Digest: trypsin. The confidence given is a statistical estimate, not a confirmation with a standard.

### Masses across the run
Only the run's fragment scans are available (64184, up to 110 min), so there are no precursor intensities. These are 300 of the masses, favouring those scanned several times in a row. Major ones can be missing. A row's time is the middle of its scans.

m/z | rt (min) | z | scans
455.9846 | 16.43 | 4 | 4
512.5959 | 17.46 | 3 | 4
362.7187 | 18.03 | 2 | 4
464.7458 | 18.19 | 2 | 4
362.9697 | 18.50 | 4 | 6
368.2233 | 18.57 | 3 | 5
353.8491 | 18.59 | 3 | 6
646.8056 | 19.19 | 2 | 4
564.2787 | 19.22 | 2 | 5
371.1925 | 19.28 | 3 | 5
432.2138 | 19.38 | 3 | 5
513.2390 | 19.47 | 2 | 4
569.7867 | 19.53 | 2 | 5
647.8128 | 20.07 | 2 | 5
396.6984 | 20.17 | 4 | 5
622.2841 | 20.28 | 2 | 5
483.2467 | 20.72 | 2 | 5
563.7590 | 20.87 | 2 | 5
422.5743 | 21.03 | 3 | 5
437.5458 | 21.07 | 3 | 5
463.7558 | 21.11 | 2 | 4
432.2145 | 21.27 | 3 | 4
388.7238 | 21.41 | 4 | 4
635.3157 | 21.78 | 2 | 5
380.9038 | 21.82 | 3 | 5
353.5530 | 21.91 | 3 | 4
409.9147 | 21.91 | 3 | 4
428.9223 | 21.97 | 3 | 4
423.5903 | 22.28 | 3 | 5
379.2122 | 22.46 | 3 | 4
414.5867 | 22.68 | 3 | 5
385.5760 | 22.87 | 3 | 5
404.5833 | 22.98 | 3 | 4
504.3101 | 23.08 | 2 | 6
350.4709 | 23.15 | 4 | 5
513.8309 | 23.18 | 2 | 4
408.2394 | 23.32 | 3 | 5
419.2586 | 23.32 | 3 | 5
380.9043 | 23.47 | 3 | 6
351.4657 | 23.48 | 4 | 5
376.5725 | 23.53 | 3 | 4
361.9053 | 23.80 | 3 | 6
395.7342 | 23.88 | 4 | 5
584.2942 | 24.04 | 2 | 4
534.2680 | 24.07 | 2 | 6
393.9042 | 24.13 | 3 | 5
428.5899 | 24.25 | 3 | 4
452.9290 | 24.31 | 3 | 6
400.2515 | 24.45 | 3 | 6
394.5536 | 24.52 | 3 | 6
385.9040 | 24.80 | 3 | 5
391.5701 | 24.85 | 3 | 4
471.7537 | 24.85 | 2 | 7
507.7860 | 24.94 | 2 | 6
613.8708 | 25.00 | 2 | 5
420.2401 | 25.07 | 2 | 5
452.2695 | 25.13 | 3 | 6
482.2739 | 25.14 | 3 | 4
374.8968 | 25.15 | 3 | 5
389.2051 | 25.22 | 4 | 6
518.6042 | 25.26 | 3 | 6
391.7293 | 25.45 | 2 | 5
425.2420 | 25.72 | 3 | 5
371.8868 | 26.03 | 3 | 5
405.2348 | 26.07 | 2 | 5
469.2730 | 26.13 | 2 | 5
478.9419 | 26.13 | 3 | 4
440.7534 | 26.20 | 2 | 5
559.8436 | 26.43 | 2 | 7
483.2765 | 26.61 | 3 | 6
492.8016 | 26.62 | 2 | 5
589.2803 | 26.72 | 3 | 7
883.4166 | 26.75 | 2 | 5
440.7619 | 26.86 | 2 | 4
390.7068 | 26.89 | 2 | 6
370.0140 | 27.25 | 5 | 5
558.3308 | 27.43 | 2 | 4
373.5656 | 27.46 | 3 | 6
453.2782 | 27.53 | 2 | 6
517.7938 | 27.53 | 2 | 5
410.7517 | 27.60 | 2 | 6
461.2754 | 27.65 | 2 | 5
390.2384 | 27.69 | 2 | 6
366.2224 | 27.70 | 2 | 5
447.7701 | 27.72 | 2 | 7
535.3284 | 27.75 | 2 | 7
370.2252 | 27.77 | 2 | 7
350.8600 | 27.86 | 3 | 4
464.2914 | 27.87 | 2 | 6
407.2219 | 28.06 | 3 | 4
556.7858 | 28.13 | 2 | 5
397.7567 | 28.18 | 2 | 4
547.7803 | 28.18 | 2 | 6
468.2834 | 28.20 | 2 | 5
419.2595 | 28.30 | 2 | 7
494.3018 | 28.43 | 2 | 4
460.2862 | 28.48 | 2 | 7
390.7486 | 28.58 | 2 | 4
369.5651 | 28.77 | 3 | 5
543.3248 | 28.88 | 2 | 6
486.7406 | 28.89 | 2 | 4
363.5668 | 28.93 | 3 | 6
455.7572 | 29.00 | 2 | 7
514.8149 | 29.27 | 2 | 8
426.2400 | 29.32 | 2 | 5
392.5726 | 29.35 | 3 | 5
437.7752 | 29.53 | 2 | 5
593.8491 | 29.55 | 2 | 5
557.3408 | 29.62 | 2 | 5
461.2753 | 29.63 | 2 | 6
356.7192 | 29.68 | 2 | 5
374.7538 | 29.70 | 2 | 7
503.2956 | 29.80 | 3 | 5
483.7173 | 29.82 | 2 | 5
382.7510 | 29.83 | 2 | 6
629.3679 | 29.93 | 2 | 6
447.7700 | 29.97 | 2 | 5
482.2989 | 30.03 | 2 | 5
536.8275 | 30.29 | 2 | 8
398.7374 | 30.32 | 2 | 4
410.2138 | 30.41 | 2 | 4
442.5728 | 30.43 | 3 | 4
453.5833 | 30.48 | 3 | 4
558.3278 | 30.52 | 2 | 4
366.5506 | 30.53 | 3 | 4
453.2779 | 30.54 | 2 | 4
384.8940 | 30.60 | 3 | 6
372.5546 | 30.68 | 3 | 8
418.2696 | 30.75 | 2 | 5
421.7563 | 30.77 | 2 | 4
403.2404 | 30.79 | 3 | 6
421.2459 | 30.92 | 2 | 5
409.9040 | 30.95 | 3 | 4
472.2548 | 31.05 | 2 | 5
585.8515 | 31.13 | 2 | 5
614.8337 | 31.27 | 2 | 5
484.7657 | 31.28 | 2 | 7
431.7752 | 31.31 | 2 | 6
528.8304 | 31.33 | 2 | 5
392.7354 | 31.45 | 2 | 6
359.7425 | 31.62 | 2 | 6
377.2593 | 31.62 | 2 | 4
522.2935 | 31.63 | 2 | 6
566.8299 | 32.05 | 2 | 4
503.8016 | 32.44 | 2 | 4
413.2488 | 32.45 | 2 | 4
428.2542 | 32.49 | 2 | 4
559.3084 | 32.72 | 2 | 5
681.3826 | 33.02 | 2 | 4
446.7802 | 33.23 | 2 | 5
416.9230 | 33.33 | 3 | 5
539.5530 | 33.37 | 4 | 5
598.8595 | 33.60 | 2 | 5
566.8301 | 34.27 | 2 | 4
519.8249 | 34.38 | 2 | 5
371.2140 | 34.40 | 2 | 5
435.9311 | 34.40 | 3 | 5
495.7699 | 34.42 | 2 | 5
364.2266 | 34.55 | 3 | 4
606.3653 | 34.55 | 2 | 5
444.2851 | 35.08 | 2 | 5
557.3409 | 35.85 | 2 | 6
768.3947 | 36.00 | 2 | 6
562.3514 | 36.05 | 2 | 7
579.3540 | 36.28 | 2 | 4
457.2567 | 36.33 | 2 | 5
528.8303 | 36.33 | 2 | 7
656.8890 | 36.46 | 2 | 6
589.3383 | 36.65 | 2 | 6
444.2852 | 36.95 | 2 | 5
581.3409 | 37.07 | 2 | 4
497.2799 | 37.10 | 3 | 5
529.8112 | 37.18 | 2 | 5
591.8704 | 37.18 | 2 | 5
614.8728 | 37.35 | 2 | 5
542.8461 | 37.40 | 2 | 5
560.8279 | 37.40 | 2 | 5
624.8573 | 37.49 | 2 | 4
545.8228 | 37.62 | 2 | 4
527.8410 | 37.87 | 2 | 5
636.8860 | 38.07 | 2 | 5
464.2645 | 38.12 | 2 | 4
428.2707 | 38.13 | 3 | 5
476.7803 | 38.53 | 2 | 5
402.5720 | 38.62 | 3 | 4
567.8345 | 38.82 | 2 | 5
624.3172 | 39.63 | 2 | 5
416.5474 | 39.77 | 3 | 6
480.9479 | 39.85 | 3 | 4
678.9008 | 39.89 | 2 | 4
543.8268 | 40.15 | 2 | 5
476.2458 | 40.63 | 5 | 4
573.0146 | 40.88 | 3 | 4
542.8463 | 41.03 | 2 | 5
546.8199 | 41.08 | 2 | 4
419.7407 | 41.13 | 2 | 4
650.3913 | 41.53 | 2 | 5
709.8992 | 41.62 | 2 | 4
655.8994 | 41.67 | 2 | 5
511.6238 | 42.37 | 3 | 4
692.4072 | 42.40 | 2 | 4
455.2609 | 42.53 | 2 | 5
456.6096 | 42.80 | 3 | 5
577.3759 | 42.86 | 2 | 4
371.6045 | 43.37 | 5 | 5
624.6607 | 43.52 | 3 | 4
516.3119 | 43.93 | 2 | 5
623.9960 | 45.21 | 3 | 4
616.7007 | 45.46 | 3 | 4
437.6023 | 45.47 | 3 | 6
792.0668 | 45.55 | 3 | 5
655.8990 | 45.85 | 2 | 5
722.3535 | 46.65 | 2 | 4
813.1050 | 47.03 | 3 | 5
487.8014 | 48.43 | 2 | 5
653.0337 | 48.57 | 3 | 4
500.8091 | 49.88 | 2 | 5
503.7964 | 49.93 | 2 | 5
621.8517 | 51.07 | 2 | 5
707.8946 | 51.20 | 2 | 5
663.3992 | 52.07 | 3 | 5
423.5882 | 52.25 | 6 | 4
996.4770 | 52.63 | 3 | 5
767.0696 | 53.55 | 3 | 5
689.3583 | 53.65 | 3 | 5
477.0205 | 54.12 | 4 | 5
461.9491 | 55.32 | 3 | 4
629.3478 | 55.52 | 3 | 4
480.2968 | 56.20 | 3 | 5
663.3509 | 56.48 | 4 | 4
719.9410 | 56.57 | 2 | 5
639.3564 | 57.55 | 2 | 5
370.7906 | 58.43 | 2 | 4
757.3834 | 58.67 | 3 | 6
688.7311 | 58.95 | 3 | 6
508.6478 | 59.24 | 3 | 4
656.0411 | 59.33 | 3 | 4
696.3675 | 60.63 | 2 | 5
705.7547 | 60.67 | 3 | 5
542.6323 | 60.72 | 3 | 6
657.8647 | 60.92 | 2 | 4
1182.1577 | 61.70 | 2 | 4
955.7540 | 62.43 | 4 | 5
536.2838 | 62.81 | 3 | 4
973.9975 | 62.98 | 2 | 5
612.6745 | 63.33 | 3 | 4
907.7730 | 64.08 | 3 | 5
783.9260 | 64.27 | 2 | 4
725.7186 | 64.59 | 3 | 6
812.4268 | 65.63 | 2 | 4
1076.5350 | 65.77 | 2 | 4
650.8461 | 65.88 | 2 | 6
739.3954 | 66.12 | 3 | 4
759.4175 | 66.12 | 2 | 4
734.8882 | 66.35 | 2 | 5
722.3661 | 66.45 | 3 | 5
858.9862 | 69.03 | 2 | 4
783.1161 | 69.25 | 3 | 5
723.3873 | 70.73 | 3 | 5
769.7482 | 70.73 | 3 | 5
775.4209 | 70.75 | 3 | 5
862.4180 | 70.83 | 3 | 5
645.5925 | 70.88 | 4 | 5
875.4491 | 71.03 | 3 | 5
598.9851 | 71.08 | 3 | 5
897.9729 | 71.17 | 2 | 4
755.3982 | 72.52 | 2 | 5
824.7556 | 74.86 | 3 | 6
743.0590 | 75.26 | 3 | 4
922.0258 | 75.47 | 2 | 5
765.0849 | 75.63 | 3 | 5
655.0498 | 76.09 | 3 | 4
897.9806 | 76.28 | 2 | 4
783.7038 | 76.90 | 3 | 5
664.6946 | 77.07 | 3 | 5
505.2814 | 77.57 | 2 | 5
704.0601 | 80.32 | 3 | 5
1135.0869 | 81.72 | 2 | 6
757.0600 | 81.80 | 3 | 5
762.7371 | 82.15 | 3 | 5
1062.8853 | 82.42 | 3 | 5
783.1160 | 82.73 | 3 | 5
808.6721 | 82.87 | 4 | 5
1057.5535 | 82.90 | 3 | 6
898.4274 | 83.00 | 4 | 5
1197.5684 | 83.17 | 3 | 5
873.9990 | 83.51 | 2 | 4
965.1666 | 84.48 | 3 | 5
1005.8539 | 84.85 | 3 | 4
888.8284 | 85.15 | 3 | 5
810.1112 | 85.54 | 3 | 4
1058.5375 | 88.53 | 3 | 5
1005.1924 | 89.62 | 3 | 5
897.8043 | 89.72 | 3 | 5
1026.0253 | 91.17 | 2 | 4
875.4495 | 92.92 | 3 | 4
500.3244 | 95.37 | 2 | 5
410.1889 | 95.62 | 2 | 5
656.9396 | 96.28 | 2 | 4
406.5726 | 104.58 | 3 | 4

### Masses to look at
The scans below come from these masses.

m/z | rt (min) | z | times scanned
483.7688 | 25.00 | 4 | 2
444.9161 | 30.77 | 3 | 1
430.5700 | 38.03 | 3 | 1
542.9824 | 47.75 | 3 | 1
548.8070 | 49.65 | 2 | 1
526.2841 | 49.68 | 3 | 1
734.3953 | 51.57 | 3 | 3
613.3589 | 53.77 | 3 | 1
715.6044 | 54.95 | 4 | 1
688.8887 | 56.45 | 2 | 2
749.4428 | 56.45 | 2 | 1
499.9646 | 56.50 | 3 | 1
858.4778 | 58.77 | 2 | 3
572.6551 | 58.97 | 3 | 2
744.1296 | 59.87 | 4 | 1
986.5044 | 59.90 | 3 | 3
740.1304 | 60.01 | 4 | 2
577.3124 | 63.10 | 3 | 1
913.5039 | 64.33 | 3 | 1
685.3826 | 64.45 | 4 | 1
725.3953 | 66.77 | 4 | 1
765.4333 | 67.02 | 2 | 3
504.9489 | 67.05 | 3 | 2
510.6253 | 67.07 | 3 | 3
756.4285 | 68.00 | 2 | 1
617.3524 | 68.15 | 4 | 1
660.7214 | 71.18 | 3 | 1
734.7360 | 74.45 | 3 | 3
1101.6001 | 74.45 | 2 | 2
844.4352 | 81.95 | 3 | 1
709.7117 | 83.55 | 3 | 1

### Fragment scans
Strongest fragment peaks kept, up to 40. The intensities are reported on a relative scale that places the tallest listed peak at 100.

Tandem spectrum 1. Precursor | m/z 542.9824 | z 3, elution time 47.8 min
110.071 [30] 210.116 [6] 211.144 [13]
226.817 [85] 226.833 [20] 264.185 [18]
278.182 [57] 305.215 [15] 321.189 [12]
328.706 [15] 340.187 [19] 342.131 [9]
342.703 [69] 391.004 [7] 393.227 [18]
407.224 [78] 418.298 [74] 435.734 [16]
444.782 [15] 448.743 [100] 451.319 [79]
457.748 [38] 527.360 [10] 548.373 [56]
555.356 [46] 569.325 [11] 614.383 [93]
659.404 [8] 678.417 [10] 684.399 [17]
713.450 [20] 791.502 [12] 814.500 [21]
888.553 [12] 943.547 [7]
Marked peaks: y1 +K[TMTpro] at 451.319 | y2 +Y at 614.383 | y3 +V at 713.450 | y4 +T at 814.500 | y5 +E at 943.547 | b1 +[TMTpro]-L at 418.298 | b2 +H at 555.356 | b2^2 at 278.182 | b3 +E at 684.399 | b3^2 at 342.703 | b4^2 +E at 407.224 | b5^2 +T at 457.748 | b5-H2O^2 at 448.743 | a2 at 527.360 | imm H at 110.071 | cleaved tag at 305.215
Candidate sequences: {"[TMTpro]-LHEETVYK[TMTpro]": "99%"}

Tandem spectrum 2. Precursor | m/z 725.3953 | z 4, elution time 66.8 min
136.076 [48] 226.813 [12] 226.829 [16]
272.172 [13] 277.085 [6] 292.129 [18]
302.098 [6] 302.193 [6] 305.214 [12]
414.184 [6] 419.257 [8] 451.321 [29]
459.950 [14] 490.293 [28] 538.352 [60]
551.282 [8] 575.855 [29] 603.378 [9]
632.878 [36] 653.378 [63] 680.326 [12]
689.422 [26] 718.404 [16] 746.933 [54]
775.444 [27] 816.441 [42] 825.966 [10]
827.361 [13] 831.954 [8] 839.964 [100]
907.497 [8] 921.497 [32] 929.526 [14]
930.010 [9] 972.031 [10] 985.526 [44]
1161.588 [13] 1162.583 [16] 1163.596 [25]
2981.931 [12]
Marked peaks: y1 +K[TMTpro] at 451.321 | y2 +S at 538.352 | y3 +D at 653.378 | y4 +Y at 816.441 | y5 +L at 929.526 | b1 +[TMTpro]-N at 419.257 | b2 +A at 490.293 | b3 +I at 603.378 | b4 +D at 718.404 | b5^2 +K[TMTpro] at 575.855 | b6^2 +N at 632.878 | b7^2 +L at 689.422 | b8^2 +D at 746.933 | b9^2 +G at 775.444 | b10^2 +E at 839.964 | b11^2 +Y at 921.497 | b12^2 +Q at 985.526 | YQ internal at 292.129 | DGE internal at 302.098 | imm Y at 136.076 | cleaved tag at 305.214
Candidate sequences: {"[TMTpro]-NAIDK[TMTpro]NLDGEYQLYDSK[TMTpro]": "99%"}

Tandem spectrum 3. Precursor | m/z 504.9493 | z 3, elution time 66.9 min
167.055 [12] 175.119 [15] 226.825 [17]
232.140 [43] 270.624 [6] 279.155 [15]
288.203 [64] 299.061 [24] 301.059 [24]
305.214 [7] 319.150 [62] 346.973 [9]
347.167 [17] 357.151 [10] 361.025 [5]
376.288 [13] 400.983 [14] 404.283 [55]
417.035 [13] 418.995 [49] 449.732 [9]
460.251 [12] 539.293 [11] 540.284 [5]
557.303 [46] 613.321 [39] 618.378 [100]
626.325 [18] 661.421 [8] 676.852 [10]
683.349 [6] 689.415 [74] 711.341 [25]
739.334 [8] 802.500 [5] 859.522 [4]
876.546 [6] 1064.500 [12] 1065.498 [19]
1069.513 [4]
Marked peaks: y1 +R at 175.119 | y2 +G at 232.140 | y3 +D at 347.167 | y4 +I at 460.251 | y5 +P at 557.303 | y5^2 at 279.155 | y7 +GN[Ammonia-loss] at 711.341 | b1 +[TMTpro]-V at 404.283 | b3 +VD at 618.378 | b4 +A at 689.415 | b5 +L at 802.500 | b6 +G at 859.522 | y5-H2O at 539.293 | y6-NH3^2 at 319.150 | a1 at 376.288 | a4 at 661.421 | cleaved tag at 305.214
Candidate sequences: {"[TMTpro]-VVDALGN[Ammonia-loss]PIDGR": "90%"}

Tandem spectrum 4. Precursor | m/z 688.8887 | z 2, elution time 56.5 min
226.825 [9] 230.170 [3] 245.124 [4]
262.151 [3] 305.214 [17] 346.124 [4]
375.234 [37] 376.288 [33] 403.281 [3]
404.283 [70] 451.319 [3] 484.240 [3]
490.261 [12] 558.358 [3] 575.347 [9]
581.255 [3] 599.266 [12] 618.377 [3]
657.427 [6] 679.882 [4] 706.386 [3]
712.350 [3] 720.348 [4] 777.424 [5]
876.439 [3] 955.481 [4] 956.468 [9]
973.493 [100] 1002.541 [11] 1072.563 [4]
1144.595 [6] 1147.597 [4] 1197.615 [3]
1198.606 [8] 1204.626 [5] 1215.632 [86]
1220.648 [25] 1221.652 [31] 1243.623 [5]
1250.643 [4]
Marked peaks: y2 +SR at 262.151 | y3 +I at 375.234 | y4 +D at 490.261 | y6 +TE at 720.348 | y8 +GV at 876.439 | y9 +P at 973.493 | b1 +[TMTpro]-V at 404.283 | b3 +PG at 558.358 | b4 +V at 657.427 | b7 +TED at 1002.541 | y2-NH3 at 245.124 | y9-H2O at 955.481 | y9-NH3 at 956.468 | a1 at 376.288 | prec-H2O^2 at 679.882 | TED internal at 346.124 | PGVTE internal at 484.240 | PGVTED internal at 599.266 | cleaved tag at 305.214
Candidate sequences: {"[TMTpro]-VPGVTEDISR": "99%"}

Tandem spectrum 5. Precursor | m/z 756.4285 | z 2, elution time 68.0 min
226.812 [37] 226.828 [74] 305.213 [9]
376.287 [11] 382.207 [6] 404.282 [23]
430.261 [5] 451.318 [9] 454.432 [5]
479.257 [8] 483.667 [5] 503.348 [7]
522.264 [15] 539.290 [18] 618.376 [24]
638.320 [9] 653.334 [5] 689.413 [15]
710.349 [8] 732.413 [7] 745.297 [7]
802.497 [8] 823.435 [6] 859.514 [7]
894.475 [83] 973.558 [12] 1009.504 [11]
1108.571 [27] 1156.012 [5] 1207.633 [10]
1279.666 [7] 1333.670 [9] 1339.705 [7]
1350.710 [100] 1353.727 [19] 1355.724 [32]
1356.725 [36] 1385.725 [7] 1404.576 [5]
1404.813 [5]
Against scan 3, this peptide measures about 0.98 Da lighter. Recurring here: that scan's b1, b3, b4, b5 and b6. Shifted by that mass: that scan's y7 to 710.349.
Marked peaks: y5 at 539.290 | y6 +N at 653.334 | y7 +G at 710.349 | y8 +L at 823.435 | y9 +A at 894.475 | y10 +D at 1009.504 | y11 +V at 1108.571 | b1 +[TMTpro]-V at 404.282 | b2 +V at 503.348 | b3 +D at 618.376 | b4 +A at 689.413 | b5 +L at 802.497 | b6 +G at 859.514 | b7 +N at 973.558 | y5-NH3 at 522.264 | a1 at 376.287 | LGNP internal at 382.207 | cleaved tag at 305.213
Candidate sequences: {"[TMTpro]-VVDALGNPID[Dehydrated]GR": "80%", "none of these": "20%"}

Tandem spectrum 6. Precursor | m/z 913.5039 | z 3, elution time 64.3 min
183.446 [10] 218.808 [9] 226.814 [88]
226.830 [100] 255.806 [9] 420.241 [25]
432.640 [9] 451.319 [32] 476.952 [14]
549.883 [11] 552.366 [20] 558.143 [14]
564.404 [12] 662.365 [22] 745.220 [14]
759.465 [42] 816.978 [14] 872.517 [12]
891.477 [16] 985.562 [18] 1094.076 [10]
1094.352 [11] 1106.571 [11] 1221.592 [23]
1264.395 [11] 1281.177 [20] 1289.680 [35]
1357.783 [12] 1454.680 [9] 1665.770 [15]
Marked peaks: y1 +K[TMTpro] at 451.319 | y2 +T at 552.366 | y8^2 at 759.465 | y9^2 +D at 816.978 | b1 +[TMTpro]-D at 420.241 | b3 +LE at 662.365 | b5 +TQ at 891.477 | b7 +SQ at 1106.571 | b8 +D at 1221.592 | b14^2 at 1094.076
Candidate sequences: {"[TMTpro]-DLETQSQDGTFDK[TMTpro]LTK[TMTpro]": "90%"}

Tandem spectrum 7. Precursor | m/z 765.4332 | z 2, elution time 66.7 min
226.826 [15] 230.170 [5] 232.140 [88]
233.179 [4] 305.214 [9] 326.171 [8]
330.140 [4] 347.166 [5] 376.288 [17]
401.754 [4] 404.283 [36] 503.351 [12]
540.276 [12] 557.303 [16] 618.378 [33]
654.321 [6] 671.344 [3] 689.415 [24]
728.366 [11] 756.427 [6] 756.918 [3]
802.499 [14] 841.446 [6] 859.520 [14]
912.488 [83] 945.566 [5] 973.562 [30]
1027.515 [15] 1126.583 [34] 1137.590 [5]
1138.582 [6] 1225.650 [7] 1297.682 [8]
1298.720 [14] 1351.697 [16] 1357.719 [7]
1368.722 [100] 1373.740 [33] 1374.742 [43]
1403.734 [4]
Against scan 3, this peptide measures about 17.03 Da heavier. The peaks in common include scan 3's b1, b3, b4, b5, b6, y2, y3 and y5. Moved by the same mass: that scan's y7 to 728.366.
Marked peaks: y2 +GR at 232.140 | y3 +D at 347.166 | y5 +PI at 557.303 | y6 +N at 671.344 | y7 +G at 728.366 | y8 +L at 841.446 | y9 +A at 912.488 | y10 +D at 1027.515 | y11 +V at 1126.583 | b1 +[TMTpro]-V at 404.283 | b2 +V at 503.351 | b3 +D at 618.378 | b4 +A at 689.415 | b5 +L at 802.499 | b6 +G at 859.520 | b7 +N at 973.562 | b10 +PID at 1298.720 | y3-NH3 at 330.140 | y5-NH3 at 540.276 | y6-NH3 at 654.321 | a1 at 376.288 | a7 at 945.566 | prec-H2O^2 at 756.427 | prec-NH3^2 at 756.918 | PID internal at 326.171 | cleaved tag at 305.214
Candidate sequences: {"[TMTpro]-VVDALGNPIDGR": "99%"}

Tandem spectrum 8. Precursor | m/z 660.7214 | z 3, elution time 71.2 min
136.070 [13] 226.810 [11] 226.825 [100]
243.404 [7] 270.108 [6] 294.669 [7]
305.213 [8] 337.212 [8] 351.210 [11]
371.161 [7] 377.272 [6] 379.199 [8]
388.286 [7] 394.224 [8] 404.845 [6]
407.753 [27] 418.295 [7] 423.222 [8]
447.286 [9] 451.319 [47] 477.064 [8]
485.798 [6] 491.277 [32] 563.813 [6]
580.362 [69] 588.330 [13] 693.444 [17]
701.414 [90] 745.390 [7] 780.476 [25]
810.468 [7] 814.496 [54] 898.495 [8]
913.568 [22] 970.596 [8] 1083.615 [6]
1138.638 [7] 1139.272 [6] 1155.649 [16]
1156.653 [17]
Marked peaks: y1 +K[TMTpro] at 451.319 | y2 +E at 580.362 | y3 +I at 693.444 | y4 +S at 780.476 | b2 +[TMTpro]-GQ[Deamidated] at 491.277 | b3 +P at 588.330 | b4 +I at 701.414 | b5 +L at 814.496 | b6 +V at 913.568 | b7 +G at 970.596 | cleaved tag at 305.213
Candidate sequences: {"[TMTpro]-GQ[Deamidated]PILVGTESIEK[TMTpro]": "98%"}

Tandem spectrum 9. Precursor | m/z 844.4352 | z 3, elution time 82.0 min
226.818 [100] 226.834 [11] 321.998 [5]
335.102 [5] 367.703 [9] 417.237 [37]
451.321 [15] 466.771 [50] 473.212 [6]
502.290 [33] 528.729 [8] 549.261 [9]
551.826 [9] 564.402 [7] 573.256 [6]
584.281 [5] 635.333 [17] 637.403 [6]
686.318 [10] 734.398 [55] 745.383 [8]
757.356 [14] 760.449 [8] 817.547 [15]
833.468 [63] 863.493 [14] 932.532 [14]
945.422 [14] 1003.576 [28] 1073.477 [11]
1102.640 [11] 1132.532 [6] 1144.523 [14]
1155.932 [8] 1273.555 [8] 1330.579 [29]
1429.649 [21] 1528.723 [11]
Marked peaks: y5 at 549.261 | y6 +H at 686.318 | y7 +A at 757.356 | y9 +GM at 945.422 | y9^2 at 473.212 | y10 +Q at 1073.477 | y11 +A at 1144.523 | y12 +E at 1273.555 | y13 +G at 1330.579 | y14 +V at 1429.649 | y15 +V at 1528.723 | b3 +[TMTpro]-QSD at 635.333 | b4 +V at 734.398 | b5 +V at 833.468 | b6 +V at 932.532 | b7 +A at 1003.576 | b8 +V at 1102.640 | y10-NH3^2 at 528.729 | b2-H2O at 502.290
Candidate sequences: {"[TMTpro]-QSDVVVAVVGEAQGMAHEASSR": "99%"}

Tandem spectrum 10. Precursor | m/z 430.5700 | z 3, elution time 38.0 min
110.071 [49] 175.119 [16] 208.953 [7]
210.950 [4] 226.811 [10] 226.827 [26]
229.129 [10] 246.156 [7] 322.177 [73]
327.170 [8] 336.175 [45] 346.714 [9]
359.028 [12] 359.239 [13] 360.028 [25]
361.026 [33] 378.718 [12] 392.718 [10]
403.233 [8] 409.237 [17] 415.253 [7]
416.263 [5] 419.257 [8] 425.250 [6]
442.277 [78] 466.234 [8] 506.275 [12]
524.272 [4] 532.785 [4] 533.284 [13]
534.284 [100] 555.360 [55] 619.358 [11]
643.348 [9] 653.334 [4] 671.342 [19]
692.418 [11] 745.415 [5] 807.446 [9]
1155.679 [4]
Marked peaks: y1 +R at 175.119 | y2 +A at 246.156 | y3 +L at 359.239 | y4 +M[Oxidation] at 506.275 | y5 +L at 619.358 | b1 +[TMTpro]-N at 419.257 | b2 +D at 534.284 | b3 +H at 671.342 | b3^2 at 336.175 | b4^2 +L at 392.718 | b5^2 +M[Oxidation] at 466.234 | y2-NH3 at 229.129 | y4-CH4SO at 442.277 | y5-CH4SO at 555.360 | y6-CH4SO at 692.418 | y7-CH4SO at 807.446 | b3-H2O at 653.334 | b3-H2O^2 at 327.170 | a3 at 643.348 | prec-CH4SO^3 at 409.237 | imm H at 110.071
Candidate sequences: {"[TMTpro]-NDHLM[Oxidation]LAR": "99%"}

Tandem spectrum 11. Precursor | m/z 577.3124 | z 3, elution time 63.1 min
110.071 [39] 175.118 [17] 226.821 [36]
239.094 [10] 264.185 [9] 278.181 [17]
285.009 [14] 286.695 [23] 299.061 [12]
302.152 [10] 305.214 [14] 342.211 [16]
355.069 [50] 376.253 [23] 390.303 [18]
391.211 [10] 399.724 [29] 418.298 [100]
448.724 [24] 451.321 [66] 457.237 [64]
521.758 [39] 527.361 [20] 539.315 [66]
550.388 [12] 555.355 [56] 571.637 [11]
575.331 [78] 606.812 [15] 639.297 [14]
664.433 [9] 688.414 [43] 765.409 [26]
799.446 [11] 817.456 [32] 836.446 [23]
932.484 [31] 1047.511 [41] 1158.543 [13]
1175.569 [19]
Marked peaks: y1 +R at 175.118 | y5 at 575.331 | y6 +I at 688.414 | y7 +E at 817.456 | y8 +D at 932.484 | y9 +D at 1047.511 | y10 +Q at 1175.569 | b1 +[TMTpro]-L at 418.298 | b2 +H at 555.355 | b2^2 at 278.181 | b3^2 +Q at 342.211 | b4^2 +D at 399.724 | b5^2 +D at 457.237 | b6^2 +E at 521.758 | b8^2 +IG at 606.812 | y7-H2O at 799.446 | y10-NH3 at 1158.543 | b4-NH3^2 at 391.211 | b5-NH3^2 at 448.724 | a1 at 390.303 | a2 at 527.361 | prec-NH3^3 at 571.637 | IGM internal at 302.152 | imm H at 110.071 | cleaved tag at 305.214
Candidate sequences: {"[TMTpro]-LHQDDEIGMLVR": "99%"}

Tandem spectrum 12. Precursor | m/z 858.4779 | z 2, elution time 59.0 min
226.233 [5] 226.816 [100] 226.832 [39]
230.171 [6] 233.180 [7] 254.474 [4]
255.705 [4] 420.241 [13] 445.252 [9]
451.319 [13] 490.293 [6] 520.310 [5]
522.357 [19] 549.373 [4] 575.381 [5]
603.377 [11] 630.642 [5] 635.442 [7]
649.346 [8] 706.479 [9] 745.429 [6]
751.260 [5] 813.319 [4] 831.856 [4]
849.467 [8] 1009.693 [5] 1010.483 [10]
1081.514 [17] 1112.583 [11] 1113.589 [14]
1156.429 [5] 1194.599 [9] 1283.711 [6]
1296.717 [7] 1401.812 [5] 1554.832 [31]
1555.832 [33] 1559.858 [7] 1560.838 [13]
Marked peaks: y1 +K[TMTpro] at 451.319 | y2 +A at 522.357 | y3 +L at 635.442 | y4 +A at 706.479 | y9 at 1296.717 | b1 +[TMTpro]-D at 420.241 | b3 +TQ at 649.346 | b6 +TME at 1010.483 | b7 +A at 1081.514 | b8 +L at 1194.599 | prec-H2O^2 at 849.467
Candidate sequences: {"[TMTpro]-DTQTMEALAK[TMTpro]": "99%"}

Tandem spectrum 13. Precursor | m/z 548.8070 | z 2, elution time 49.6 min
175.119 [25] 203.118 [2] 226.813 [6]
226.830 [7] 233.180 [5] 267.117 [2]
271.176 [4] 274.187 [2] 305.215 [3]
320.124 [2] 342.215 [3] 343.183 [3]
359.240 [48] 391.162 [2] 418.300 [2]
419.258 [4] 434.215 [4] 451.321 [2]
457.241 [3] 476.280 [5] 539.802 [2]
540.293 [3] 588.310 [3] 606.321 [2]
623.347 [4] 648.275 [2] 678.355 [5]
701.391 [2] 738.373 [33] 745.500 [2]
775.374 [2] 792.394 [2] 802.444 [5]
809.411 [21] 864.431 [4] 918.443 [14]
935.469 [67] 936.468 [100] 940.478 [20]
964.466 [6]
Marked peaks: y1 +R at 175.119 | y3 +AI at 359.240 | y6 +GFD at 678.355 | b1 +[TMTpro]-N at 419.258 | b2 +G at 476.280 | b3 +F at 623.347 | b4 +D at 738.373 | b5 +A at 809.411 | y2-NH3 at 271.176 | y3-NH3 at 342.215 | y4-NH3 at 457.241 | b3-NH3 at 606.321 | prec-H2O^2 at 539.802 | prec-NH3^2 at 540.293 | GFD internal at 320.124 | GFDA internal at 391.162 | cleaved tag at 305.215
Candidate sequences: {"[TMTpro]-NGFDAIR": "65%", "[TMTpro]-NGFDALR": "35%"}

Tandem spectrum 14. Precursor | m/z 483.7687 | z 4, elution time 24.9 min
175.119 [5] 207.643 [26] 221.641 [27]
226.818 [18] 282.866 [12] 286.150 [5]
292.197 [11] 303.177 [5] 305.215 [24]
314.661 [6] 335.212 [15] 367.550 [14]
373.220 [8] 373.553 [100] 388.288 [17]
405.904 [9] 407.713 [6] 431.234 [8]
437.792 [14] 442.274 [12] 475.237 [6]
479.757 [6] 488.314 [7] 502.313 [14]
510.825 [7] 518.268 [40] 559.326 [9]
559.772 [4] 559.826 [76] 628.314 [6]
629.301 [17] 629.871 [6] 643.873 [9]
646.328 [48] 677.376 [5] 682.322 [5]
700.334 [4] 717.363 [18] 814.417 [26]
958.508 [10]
Marked peaks: y1 +R at 175.119 | y2 +Q at 303.177 | y3 +Q at 431.234 | y4 +S at 518.268 | y5 +Q at 646.328 | y6 +A at 717.363 | y7 +P at 814.417 | y7^2 at 407.713 | b1 +[TMTpro]-H at 442.274 | b1^2 at 221.641 | b2^2 +K[TMTpro] at 437.792 | b2^3 at 292.197 | b3^2 +E at 502.313 | b3^3 at 335.212 | b4^2 +D at 559.826 | b4^3 at 373.553 | b5^3 +P at 405.904 | b6^2 +A at 643.873 | y2-NH3 at 286.150 | y5-H2O at 628.314 | y5-NH3 at 629.301 | y5-H2O^2 at 314.661 | y6-NH3 at 700.334 | K[TMTpro]ED internal at 677.376 | cleaved tag at 305.215
Candidate sequences: {"[TMTpro]-HK[TMTpro]EDPAQSQQR": "99%"}

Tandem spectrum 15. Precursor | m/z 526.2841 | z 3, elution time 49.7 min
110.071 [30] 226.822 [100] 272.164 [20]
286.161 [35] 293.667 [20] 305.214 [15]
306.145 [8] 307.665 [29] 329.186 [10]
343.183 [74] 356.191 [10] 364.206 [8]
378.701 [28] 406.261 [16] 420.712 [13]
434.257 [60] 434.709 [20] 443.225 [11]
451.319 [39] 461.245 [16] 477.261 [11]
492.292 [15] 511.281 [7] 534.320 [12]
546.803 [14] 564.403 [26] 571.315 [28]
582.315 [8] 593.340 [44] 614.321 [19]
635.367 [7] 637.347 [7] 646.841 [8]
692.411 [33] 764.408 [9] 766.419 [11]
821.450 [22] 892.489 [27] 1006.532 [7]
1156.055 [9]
Marked peaks: y4 at 492.292 | y5 +T at 593.340 | y6 +V at 692.411 | y7 +E at 821.450 | y8 +A at 892.489 | y9 +N at 1006.532 | b1 +[TMTpro]-E at 434.257 | b2 +H at 571.315 | b2^2 at 286.161 | b3^2 +N at 343.183 | b4^2 +A at 378.701 | b5^2 +E at 443.225 | b5-NH3^2 at 434.709 | a1 at 406.261 | TGF internal at 306.145 | imm H at 110.071 | cleaved tag at 305.214
Candidate sequences: {"[TMTpro]-EHNAEVTGFIR": "99%"}

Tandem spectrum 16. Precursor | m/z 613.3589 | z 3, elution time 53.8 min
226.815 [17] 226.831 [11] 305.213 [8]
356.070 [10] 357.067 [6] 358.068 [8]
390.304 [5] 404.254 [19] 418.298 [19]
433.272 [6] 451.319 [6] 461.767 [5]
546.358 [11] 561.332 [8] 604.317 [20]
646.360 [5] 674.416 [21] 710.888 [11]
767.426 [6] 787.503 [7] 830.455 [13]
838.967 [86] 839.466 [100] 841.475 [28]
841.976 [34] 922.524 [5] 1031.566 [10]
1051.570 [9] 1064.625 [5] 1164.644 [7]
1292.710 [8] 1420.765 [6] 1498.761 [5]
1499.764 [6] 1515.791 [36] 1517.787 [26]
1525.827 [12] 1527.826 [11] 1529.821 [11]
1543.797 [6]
Marked peaks: y4^2 at 404.254 | y5 +D at 922.524 | y5^2 at 461.767 | y6 +E at 1051.570 | y7 +I at 1164.644 | y8 +Q at 1292.710 | y9 +Q at 1420.765 | y9^2 at 710.888 | b1 +[TMTpro]-L at 418.298 | b2 +Q at 546.358 | b3 +Q at 674.416 | b4 +I at 787.503 | b6 +ED at 1031.566 | a1 at 390.304 | cleaved tag at 305.213
Candidate sequences: {"[TMTpro]-LQQIEDEK[TMTpro]AR": "99%"}

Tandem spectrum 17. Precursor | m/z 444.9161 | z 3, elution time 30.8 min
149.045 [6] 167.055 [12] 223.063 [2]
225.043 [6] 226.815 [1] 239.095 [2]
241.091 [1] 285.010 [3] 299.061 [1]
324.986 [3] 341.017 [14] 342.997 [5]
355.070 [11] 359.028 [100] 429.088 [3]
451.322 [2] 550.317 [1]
Marked peaks: none made
Candidate sequences: {"[TMTpro]-SQHIYPQR": "60%", "none of these": "40%"}

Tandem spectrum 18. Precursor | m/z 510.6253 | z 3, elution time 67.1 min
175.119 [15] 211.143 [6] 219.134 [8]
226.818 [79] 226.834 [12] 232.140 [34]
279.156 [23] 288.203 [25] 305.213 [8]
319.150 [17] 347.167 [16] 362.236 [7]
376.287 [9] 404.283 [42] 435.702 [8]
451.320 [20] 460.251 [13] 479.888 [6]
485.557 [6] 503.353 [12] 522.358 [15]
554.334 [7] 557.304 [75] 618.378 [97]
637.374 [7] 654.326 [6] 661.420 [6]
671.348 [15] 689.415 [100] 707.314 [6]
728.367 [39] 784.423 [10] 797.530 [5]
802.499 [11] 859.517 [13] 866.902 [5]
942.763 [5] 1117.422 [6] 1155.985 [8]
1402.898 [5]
Same neutral mass as scan 7, at another charge and at about the same time. Recurring here: scan 7's b4, b5, b6, y2, y3, y5, y6 and y7.
Marked peaks: y1 +R at 175.119 | y2 +G at 232.140 | y3 +D at 347.167 | y4 +I at 460.251 | y5 +P at 557.304 | y5^2 at 279.156 | y6 +N at 671.348 | y7 +G at 728.367 | b1 +[TMTpro]-V at 404.283 | b2 +V at 503.353 | b3 +D at 618.378 | b4 +A at 689.415 | b5 +L at 802.499 | b6 +G at 859.517 | y6-NH3 at 654.326 | a1 at 376.287 | a4 at 661.420 | PI internal at 211.143 | cleaved tag at 305.213
Candidate sequences: {"[TMTpro]-VVDALGNPIDGR": "99%"}

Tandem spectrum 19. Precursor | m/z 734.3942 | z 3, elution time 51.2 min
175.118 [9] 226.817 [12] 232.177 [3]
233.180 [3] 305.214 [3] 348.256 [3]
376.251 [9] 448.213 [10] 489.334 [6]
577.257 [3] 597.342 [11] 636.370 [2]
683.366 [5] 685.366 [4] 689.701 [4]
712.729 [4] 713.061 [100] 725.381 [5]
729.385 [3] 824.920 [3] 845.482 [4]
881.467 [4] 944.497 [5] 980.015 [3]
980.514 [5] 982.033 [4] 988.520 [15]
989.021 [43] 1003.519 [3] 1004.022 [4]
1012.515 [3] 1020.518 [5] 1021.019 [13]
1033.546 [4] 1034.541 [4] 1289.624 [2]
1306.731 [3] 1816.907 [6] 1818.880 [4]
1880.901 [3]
Marked peaks: y1 +R at 175.118 | y4 +GTD at 448.213 | y5 +E at 577.257 | y8^2 +K[TMTpro]AI at 597.342 | y10^2 +GD at 683.366 | b1 +[TMTpro]-A at 376.251 | b2 +L at 489.334 | b3 +M[Oxidation] at 636.370 | b7-CH4SO at 944.497 | a1 at 348.256 | prec-CH4SO^3 at 713.061 | cleaved tag at 305.214
Candidate sequences: {"[TMTpro]-ALM[Oxidation]AEGDK[TMTpro]AIEGTDR": "99%"}

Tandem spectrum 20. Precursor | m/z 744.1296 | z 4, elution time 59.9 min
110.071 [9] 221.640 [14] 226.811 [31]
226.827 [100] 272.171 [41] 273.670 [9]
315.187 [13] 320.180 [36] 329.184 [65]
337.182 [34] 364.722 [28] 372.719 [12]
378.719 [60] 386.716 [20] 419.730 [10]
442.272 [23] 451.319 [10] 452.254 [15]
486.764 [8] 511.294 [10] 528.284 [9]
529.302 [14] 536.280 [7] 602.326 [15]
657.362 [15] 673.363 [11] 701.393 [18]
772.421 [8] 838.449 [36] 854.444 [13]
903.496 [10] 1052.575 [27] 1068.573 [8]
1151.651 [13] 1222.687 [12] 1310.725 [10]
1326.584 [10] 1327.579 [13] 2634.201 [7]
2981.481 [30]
Marked peaks: none made
Candidate sequences: none found

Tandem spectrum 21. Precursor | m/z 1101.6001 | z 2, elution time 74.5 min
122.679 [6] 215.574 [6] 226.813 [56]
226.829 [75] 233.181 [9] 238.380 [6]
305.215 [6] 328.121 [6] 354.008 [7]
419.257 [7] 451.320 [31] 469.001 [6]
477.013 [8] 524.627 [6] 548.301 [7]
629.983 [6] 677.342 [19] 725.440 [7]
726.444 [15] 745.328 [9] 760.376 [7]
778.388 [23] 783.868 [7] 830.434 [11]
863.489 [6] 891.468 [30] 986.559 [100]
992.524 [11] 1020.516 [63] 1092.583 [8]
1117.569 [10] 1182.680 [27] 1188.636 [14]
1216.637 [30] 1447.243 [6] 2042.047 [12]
Marked peaks: y1 +K[TMTpro] at 451.320 | y3 +FQ at 726.444 | y5 +PY at 986.559 | y7 +PV at 1182.680 | b1 +[TMTpro]-N at 419.257 | b2 +E at 548.301 | b3 +E at 677.342 | b4 +T at 778.388 | b5 +L at 891.468 | b6 +E at 1020.516 | b7 +P at 1117.569 | b8 +V at 1216.637 | b4-H2O at 760.376 | a6 at 992.524 | a8 at 1188.636 | cleaved tag at 305.215
Candidate sequences: {"[TMTpro]-NEETLEPVPYFQK[TMTpro]": "99%"}

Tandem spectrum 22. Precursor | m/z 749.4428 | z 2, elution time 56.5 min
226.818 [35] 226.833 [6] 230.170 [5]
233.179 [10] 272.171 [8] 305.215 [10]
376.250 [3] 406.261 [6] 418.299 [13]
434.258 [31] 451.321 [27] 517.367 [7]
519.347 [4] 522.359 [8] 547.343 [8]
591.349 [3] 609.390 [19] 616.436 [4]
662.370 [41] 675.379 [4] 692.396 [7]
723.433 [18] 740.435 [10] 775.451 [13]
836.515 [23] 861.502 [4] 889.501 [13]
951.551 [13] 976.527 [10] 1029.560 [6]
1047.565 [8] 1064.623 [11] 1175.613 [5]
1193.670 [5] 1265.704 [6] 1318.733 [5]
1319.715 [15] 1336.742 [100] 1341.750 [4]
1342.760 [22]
Marked peaks: y1 +K[TMTpro] at 451.321 | y2 +A at 522.359 | y3 +S at 609.390 | y4 +N at 723.433 | y5 +L at 836.515 | y6 +D at 951.551 | y7 +I at 1064.623 | b1 +[TMTpro]-E at 434.258 | b2 +I at 547.343 | b3 +D at 662.370 | b4 +L at 775.451 | b5 +N at 889.501 | b6 +S at 976.527 | b7 +A at 1047.565 | b7-H2O at 1029.560 | a1 at 406.261 | a2 at 519.347 | a5 at 861.502 | prec-H2O^2 at 740.435 | cleaved tag at 305.215
Candidate sequences: {"[TMTpro]-EIDLNSAK[TMTpro]": "85%", "[TMTpro]-EIDINSAK[TMTpro]": "15%"}

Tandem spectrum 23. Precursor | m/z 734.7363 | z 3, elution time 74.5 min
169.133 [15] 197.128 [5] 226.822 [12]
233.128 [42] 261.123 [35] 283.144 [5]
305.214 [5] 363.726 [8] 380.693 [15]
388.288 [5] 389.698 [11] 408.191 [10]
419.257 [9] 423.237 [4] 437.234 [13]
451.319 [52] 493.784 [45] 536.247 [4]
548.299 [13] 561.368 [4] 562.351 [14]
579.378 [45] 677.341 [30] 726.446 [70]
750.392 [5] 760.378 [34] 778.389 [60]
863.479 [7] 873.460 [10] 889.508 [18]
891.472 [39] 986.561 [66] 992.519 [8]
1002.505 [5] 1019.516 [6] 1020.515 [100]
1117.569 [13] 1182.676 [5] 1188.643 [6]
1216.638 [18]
The same neutral mass as scan 21, at another charge and at about the same time. Shared peaks include that scan's b5, b6, b7, b8, y1, y3, y5 and y7.
Marked peaks: y1 +K[TMTpro] at 451.319 | y2 +Q at 579.378 | y3 +F at 726.446 | y3^2 at 363.726 | y4 +Y at 889.508 | y5 +P at 986.561 | y5^2 at 493.784 | y7 +PV at 1182.676 | b1 +[TMTpro]-N at 419.257 | b2 +E at 548.299 | b3 +E at 677.341 | b4 +T at 778.389 | b5 +L at 891.472 | b6 +E at 1020.515 | b7 +P at 1117.569 | b8 +V at 1216.638 | y2-H2O at 561.368 | y2-NH3 at 562.351 | b4-H2O at 760.378 | b5-H2O at 873.460 | b6-H2O at 1002.505 | a4 at 750.392 | a5 at 863.479 | a6 at 992.519 | a8 at 1188.643 | PV-CO internal at 169.133 | PV internal at 197.128 | PY-CO internal at 233.128 | PY internal at 261.123 | PYF internal at 408.191 | PYFQ internal at 536.247 | cleaved tag at 305.214
Candidate sequences: {"[TMTpro]-NEETLEPVPYFQK[TMTpro]": "99%"}

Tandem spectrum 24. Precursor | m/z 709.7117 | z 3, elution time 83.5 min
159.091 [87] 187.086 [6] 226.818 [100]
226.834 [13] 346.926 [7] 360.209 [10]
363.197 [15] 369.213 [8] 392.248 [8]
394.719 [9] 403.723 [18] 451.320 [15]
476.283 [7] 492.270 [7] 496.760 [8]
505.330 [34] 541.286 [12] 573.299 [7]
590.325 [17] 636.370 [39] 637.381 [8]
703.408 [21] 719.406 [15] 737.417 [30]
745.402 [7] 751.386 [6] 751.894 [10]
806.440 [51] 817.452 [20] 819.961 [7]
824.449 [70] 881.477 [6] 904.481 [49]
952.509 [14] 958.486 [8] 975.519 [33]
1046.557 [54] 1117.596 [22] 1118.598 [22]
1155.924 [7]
Marked peaks: y3 +TSR at 363.197 | y4 +L at 476.283 | y5 +N at 590.325 | y6 +L at 703.408 | y7 +N at 817.452 | y8 +S at 904.481 | y9 +A at 975.519 | y10 +A at 1046.557 | y11 +A at 1117.596 | b1 +[TMTpro]-S at 392.248 | b2 +L at 505.330 | b3 +M at 636.370 | b4 +T at 737.417 | b5 +S at 824.449 | y5-NH3 at 573.299 | y9-NH3 at 958.486 | b4-H2O at 719.406 | b5-H2O at 806.440 | imm W at 159.091 | y11 13C at 1118.598
Candidate sequences: {"[TMTpro]-SLMTSWAAASNLNLTSR": "99%"}

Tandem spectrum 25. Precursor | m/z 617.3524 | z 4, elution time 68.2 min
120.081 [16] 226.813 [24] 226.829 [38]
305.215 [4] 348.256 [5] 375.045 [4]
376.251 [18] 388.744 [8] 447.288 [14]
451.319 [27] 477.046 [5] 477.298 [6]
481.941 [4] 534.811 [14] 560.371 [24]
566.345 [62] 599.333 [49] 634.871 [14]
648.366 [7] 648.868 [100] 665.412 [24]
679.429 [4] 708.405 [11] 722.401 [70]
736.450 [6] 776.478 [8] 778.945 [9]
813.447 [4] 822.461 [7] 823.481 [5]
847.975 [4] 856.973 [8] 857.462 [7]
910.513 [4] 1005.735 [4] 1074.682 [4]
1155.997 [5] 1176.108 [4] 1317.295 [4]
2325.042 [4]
Marked peaks: y1 +K[TMTpro] at 451.319 | y2 +D at 566.345 | y3 +V at 665.412 | y4 +A at 736.450 | y5 +S at 823.481 | y6 +S at 910.513 | b3^2 +[TMTpro]-SK[TMTpro]E at 477.298 | b4^2 +D at 534.811 | b5^2 +E at 599.333 | b6^2 +V at 648.868 | b7^2 +F at 722.401 | b8^2 +L at 778.945 | b9^2 +S at 822.461 | b9-H2O^2 at 813.447 | b10-H2O^2 at 856.973 | b10-NH3^2 at 857.462 | imm F at 120.081 | cleaved tag at 305.215
Candidate sequences: {"[TMTpro]-SK[TMTpro]EDEVFLSSAVDK[TMTpro]": "99%"}

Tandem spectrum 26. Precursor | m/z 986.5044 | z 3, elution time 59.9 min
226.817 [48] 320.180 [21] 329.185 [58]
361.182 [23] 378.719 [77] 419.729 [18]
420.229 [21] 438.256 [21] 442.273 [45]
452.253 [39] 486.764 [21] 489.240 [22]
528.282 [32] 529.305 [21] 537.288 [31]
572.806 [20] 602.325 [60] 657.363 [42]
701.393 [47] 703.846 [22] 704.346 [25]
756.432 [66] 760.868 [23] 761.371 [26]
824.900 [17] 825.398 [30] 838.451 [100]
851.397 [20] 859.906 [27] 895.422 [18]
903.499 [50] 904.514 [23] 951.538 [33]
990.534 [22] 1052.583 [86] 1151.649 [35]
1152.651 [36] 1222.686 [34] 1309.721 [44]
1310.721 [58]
Marked peaks: y3 +GER at 361.182 | y4 +Q at 489.240 | y5 +L at 602.325 | y6 +V at 701.393 | y7 +H at 838.451 | y7^2 at 419.729 | y8 +I at 951.538 | y9 +T at 1052.583 | y10 +V at 1151.649 | y11 +A at 1222.686 | y12 +S at 1309.721 | b1 +[TMTpro]-H at 442.273 | b2 +S at 529.305 | b3 +Q at 657.363 | b3^2 at 329.185 | b4 +V at 756.432 | b4^2 at 378.719 | b5 +F at 903.499 | b5^2 at 452.253 | b6 +S at 990.534 | b10^2 at 703.846 | b11^2 +N at 760.868 | b12^2 +Q at 824.900 | b3-H2O^2 at 320.180 | b6-H2O^2 at 486.764 | b7-H2O^2 at 537.288 | b8-H2O^2 at 572.806 | b13-NH3^2 at 859.906 | b14-NH3^2 at 895.422 | b10^2 13C at 704.346 | b11^2 13C at 761.371 | b12^2 13C at 825.398 | y10 13C at 1152.651 | y12 13C at 1310.721
Candidate sequences: {"[TMTpro]-HSQVFSTAEDNQSAVTIHVLQGER": "99%"}

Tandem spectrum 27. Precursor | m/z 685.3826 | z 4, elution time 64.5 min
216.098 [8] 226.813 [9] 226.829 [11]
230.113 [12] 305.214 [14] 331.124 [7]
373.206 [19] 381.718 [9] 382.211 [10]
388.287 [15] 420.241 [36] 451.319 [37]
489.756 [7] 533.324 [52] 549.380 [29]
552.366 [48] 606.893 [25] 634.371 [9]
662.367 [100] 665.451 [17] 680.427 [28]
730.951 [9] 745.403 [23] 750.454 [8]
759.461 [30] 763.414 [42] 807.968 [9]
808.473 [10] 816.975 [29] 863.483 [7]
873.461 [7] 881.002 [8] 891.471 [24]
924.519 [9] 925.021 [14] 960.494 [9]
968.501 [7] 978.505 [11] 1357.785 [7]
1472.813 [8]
The same neutral mass as scan 6, at another charge and at about the same time. Shared peaks include scan 6's b1, b3, b5, y1, y2, y8^2 and y9^2.
Marked peaks: y1 +K[TMTpro] at 451.319 | y2 +T at 552.366 | y3 +L at 665.451 | y4^2 +K[TMTpro] at 549.380 | y5^2 +D at 606.893 | y6^2 +F at 680.427 | y7^2 +T at 730.951 | y8^2 +G at 759.461 | y9^2 +D at 816.975 | y10^2 +Q at 881.002 | y11^2 +S at 924.519 | b1 +[TMTpro]-D at 420.241 | b2 +L at 533.324 | b3 +E at 662.367 | b4 +T at 763.414 | b5 +Q at 891.471 | b6 +S at 978.505 | y8-H2O^2 at 750.454 | y9-H2O^2 at 807.968 | b4-H2O at 745.403 | b5-H2O at 873.461 | b6-H2O at 960.494 | a3 at 634.371 | a5 at 863.483 | QS internal at 216.098 | TQ internal at 230.113 | SQD internal at 331.124 | cleaved tag at 305.214 | y9-H2O^2 13C at 808.473 | y11^2 13C at 925.021
Candidate sequences: {"[TMTpro]-DLETQSQDGTFDK[TMTpro]LTK[TMTpro]": "99%"}

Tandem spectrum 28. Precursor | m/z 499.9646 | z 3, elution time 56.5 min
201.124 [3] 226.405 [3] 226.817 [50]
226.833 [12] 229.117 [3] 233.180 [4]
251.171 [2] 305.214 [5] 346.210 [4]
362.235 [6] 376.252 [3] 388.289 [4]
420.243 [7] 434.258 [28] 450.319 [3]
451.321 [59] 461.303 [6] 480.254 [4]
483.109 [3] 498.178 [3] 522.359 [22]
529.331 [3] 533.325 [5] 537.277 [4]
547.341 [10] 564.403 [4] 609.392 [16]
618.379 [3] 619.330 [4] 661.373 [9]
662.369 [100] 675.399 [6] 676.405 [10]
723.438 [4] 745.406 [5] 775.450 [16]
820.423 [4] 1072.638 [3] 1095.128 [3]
Same neutral mass as scan 22, in a different charge state and at about the same time. Shared peaks include that scan's b1, b2, b3, b4, y1, y2, y3 and y4.
Marked peaks: y1 +K[TMTpro] at 451.321 | y2 +A at 522.359 | y3 +S at 609.392 | y4 +N at 723.438 | b1 +[TMTpro]-E at 434.258 | b2 +I at 547.341 | b3 +D at 662.369 | b4 +L at 775.450 | b2-H2O at 529.331 | ID-CO internal at 201.124 | ID internal at 229.117 | cleaved tag at 305.214
Candidate sequences: {"[TMTpro]-EIDLNSAK[TMTpro]": "85%", "[TMTpro]-EIDINSAK[TMTpro]": "15%"}

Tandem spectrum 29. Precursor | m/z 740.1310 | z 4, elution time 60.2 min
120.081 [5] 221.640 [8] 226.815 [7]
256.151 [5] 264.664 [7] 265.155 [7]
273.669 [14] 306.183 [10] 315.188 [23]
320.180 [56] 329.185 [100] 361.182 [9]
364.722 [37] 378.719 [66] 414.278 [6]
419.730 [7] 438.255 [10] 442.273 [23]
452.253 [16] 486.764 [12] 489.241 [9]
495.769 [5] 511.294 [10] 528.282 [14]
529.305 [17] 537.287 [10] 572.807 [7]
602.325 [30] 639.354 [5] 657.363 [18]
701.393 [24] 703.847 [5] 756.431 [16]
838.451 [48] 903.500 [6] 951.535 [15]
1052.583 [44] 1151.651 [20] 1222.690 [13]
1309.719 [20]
Same neutral mass as scan 26, in a different charge state and at about the same time. Recurring here: scan 26's y6, y7, y7^2, y8, y9, y10, y11 and y12.
Marked peaks: y3 +GER at 361.182 | y4 +Q at 489.241 | y5 +L at 602.325 | y6 +V at 701.393 | y7 +H at 838.451 | y7^2 at 419.730 | y8 +I at 951.535 | y9 +T at 1052.583 | y10 +V at 1151.651 | y11 +A at 1222.690 | y12 +S at 1309.719 | b1 +[TMTpro]-H at 442.273 | b1^2 at 221.640 | b2 +S at 529.305 | b2^2 at 265.155 | b3 +Q at 657.363 | b3^2 at 329.185 | b4 +V at 756.431 | b4^2 at 378.719 | b5 +F at 903.500 | b5^2 at 452.253 | b6^2 +S at 495.769 | b10^2 at 703.847 | b2-H2O at 511.294 | b2-H2O^2 at 256.151 | b3-H2O at 639.354 | b3-H2O^2 at 320.180 | b6-H2O^2 at 486.764 | b7-H2O^2 at 537.287 | b8-H2O^2 at 572.807 | a1 at 414.278 | imm F at 120.081
Candidate sequences: {"[TMTpro]-HSQVFSTAEDNQSAVTIHVLQGER": "99%"}

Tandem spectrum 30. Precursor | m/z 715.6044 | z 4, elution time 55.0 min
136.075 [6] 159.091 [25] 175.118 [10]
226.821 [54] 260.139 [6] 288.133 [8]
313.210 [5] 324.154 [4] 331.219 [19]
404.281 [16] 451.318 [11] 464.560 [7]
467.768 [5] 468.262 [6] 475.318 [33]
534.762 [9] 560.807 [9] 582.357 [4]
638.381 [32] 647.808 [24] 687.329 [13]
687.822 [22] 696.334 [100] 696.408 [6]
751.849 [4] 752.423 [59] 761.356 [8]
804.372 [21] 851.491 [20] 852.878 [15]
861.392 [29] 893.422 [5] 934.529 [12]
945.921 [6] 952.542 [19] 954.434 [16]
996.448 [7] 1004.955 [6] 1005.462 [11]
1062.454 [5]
Marked peaks: y1 +R at 175.118 | y2 +R at 331.219 | y9^2 at 534.762 | y11^2 +PE at 647.808 | y12^2 +P at 696.334 | y12^3 at 464.560 | y14^2 +SE at 804.372 | y15^2 +N at 861.392 | y16^2 +W at 954.434 | y17^2 +T at 1004.955 | b1 +[TMTpro]-V at 404.281 | b2 +A at 475.318 | b3 +Y at 638.381 | b4 +N at 752.423 | b5 +V at 851.491 | b6 +T at 952.542 | y2-H2O at 313.210 | y7-NH3 at 893.422 | y12-H2O^2 at 687.329 | y12-NH3^2 at 687.822 | y13-H2O^2 at 751.849 | y15-NH3^2 at 852.878 | y16-NH3^2 at 945.921 | y17-NH3^2 at 996.448 | b6-H2O at 934.529 | TW-CO internal at 260.139 | TW internal at 288.133 | EPP internal at 324.154 | imm Y at 136.075 | imm W at 159.091 | y17^2 13C at 1005.462
Candidate sequences: {"[TMTpro]-VAYNVTWNSEPPESAPEHTDRR": "99%"}

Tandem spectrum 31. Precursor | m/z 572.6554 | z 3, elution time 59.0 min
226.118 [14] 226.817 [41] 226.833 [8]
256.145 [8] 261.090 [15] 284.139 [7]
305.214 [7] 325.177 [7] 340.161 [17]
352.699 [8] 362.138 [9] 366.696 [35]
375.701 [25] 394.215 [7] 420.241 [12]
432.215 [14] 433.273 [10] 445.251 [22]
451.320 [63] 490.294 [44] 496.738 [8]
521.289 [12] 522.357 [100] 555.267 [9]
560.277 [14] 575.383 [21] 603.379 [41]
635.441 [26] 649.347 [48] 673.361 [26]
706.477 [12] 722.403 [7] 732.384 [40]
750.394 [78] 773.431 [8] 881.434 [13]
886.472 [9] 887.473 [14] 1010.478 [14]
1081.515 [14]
The same neutral mass as scan 12, in a different charge state and at about the same time. Recurring here: that scan's b1, b3, b6, b7, y1, y2, y3 and y4.
Marked peaks: y1 +K[TMTpro] at 451.320 | y2 +A at 522.357 | y3 +L at 635.441 | y4 +A at 706.477 | b1 +[TMTpro]-D at 420.241 | b2 +T at 521.289 | b3 +Q at 649.347 | b4 +T at 750.394 | b5 +M at 881.434 | b6 +E at 1010.478 | b7 +A at 1081.515 | b4-H2O at 732.384 | a4 at 722.403 | ME internal at 261.090 | TME internal at 362.138 | cleaved tag at 305.214
Candidate sequences: {"[TMTpro]-DTQTMEALAK[TMTpro]": "99%"}

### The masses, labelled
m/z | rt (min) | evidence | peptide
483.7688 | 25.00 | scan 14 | [TMTpro]-HK[TMTpro]EDPAQSQQR
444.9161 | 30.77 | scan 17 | [TMTpro]-SQHIYPQR (uncertain)
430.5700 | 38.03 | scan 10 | [TMTpro]-NDHLM[Oxidation]LAR
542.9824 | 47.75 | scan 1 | [TMTpro]-LHEETVYK[TMTpro]
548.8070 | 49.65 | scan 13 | [TMTpro]-NGFDAIR (I or L uncertain)
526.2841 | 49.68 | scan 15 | [TMTpro]-EHNAEVTGFIR
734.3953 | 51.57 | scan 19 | [TMTpro]-ALM[Oxidation]AEGDK[TMTpro]AIEGTDR
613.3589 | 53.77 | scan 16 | [TMTpro]-LQQIEDEK[TMTpro]AR
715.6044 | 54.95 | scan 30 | [TMTpro]-VAYNVTWNSEPPESAPEHTDRR
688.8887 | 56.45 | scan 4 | [TMTpro]-VPGVTEDISR
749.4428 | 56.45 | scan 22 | [TMTpro]-EIDLNSAK[TMTpro]
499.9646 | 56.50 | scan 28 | [TMTpro]-EIDLNSAK[TMTpro]
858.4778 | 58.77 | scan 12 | [TMTpro]-DTQTMEALAK[TMTpro]
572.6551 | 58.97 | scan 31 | [TMTpro]-DTQTMEALAK[TMTpro]
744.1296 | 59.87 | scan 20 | unknown
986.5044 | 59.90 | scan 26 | [TMTpro]-HSQVFSTAEDNQSAVTIHVLQGER
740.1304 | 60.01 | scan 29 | [TMTpro]-HSQVFSTAEDNQSAVTIHVLQGER
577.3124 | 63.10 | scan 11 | [TMTpro]-LHQDDEIGMLVR
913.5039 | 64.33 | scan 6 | [TMTpro]-DLETQSQDGTFDK[TMTpro]LTK[TMTpro]
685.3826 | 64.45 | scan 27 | [TMTpro]-DLETQSQDGTFDK[TMTpro]LTK[TMTpro]
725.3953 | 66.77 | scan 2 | [TMTpro]-NAIDK[TMTpro]NLDGEYQLYDSK[TMTpro]
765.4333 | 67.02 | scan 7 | [TMTpro]-VVDALGNPIDGR
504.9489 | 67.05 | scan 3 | [TMTpro]-VVDALGN[Ammonia-loss]PIDGR
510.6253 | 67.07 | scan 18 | [TMTpro]-VVDALGNPIDGR
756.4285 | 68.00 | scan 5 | [TMTpro]-VVDALGNPID[Dehydrated]GR (uncertain)
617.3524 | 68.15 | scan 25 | [TMTpro]-SK[TMTpro]EDEVFLSSAVDK[TMTpro]
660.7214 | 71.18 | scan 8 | [TMTpro]-GQ[Deamidated]PILVGTESIEK[TMTpro]
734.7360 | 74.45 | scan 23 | [TMTpro]-NEETLEPVPYFQK[TMTpro]
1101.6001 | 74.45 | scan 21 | [TMTpro]-NEETLEPVPYFQK[TMTpro]
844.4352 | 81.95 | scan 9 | [TMTpro]-QSDVVVAVVGEAQGMAHEASSR
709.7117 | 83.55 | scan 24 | [TMTpro]-SLMTSWAAASNLNLTSR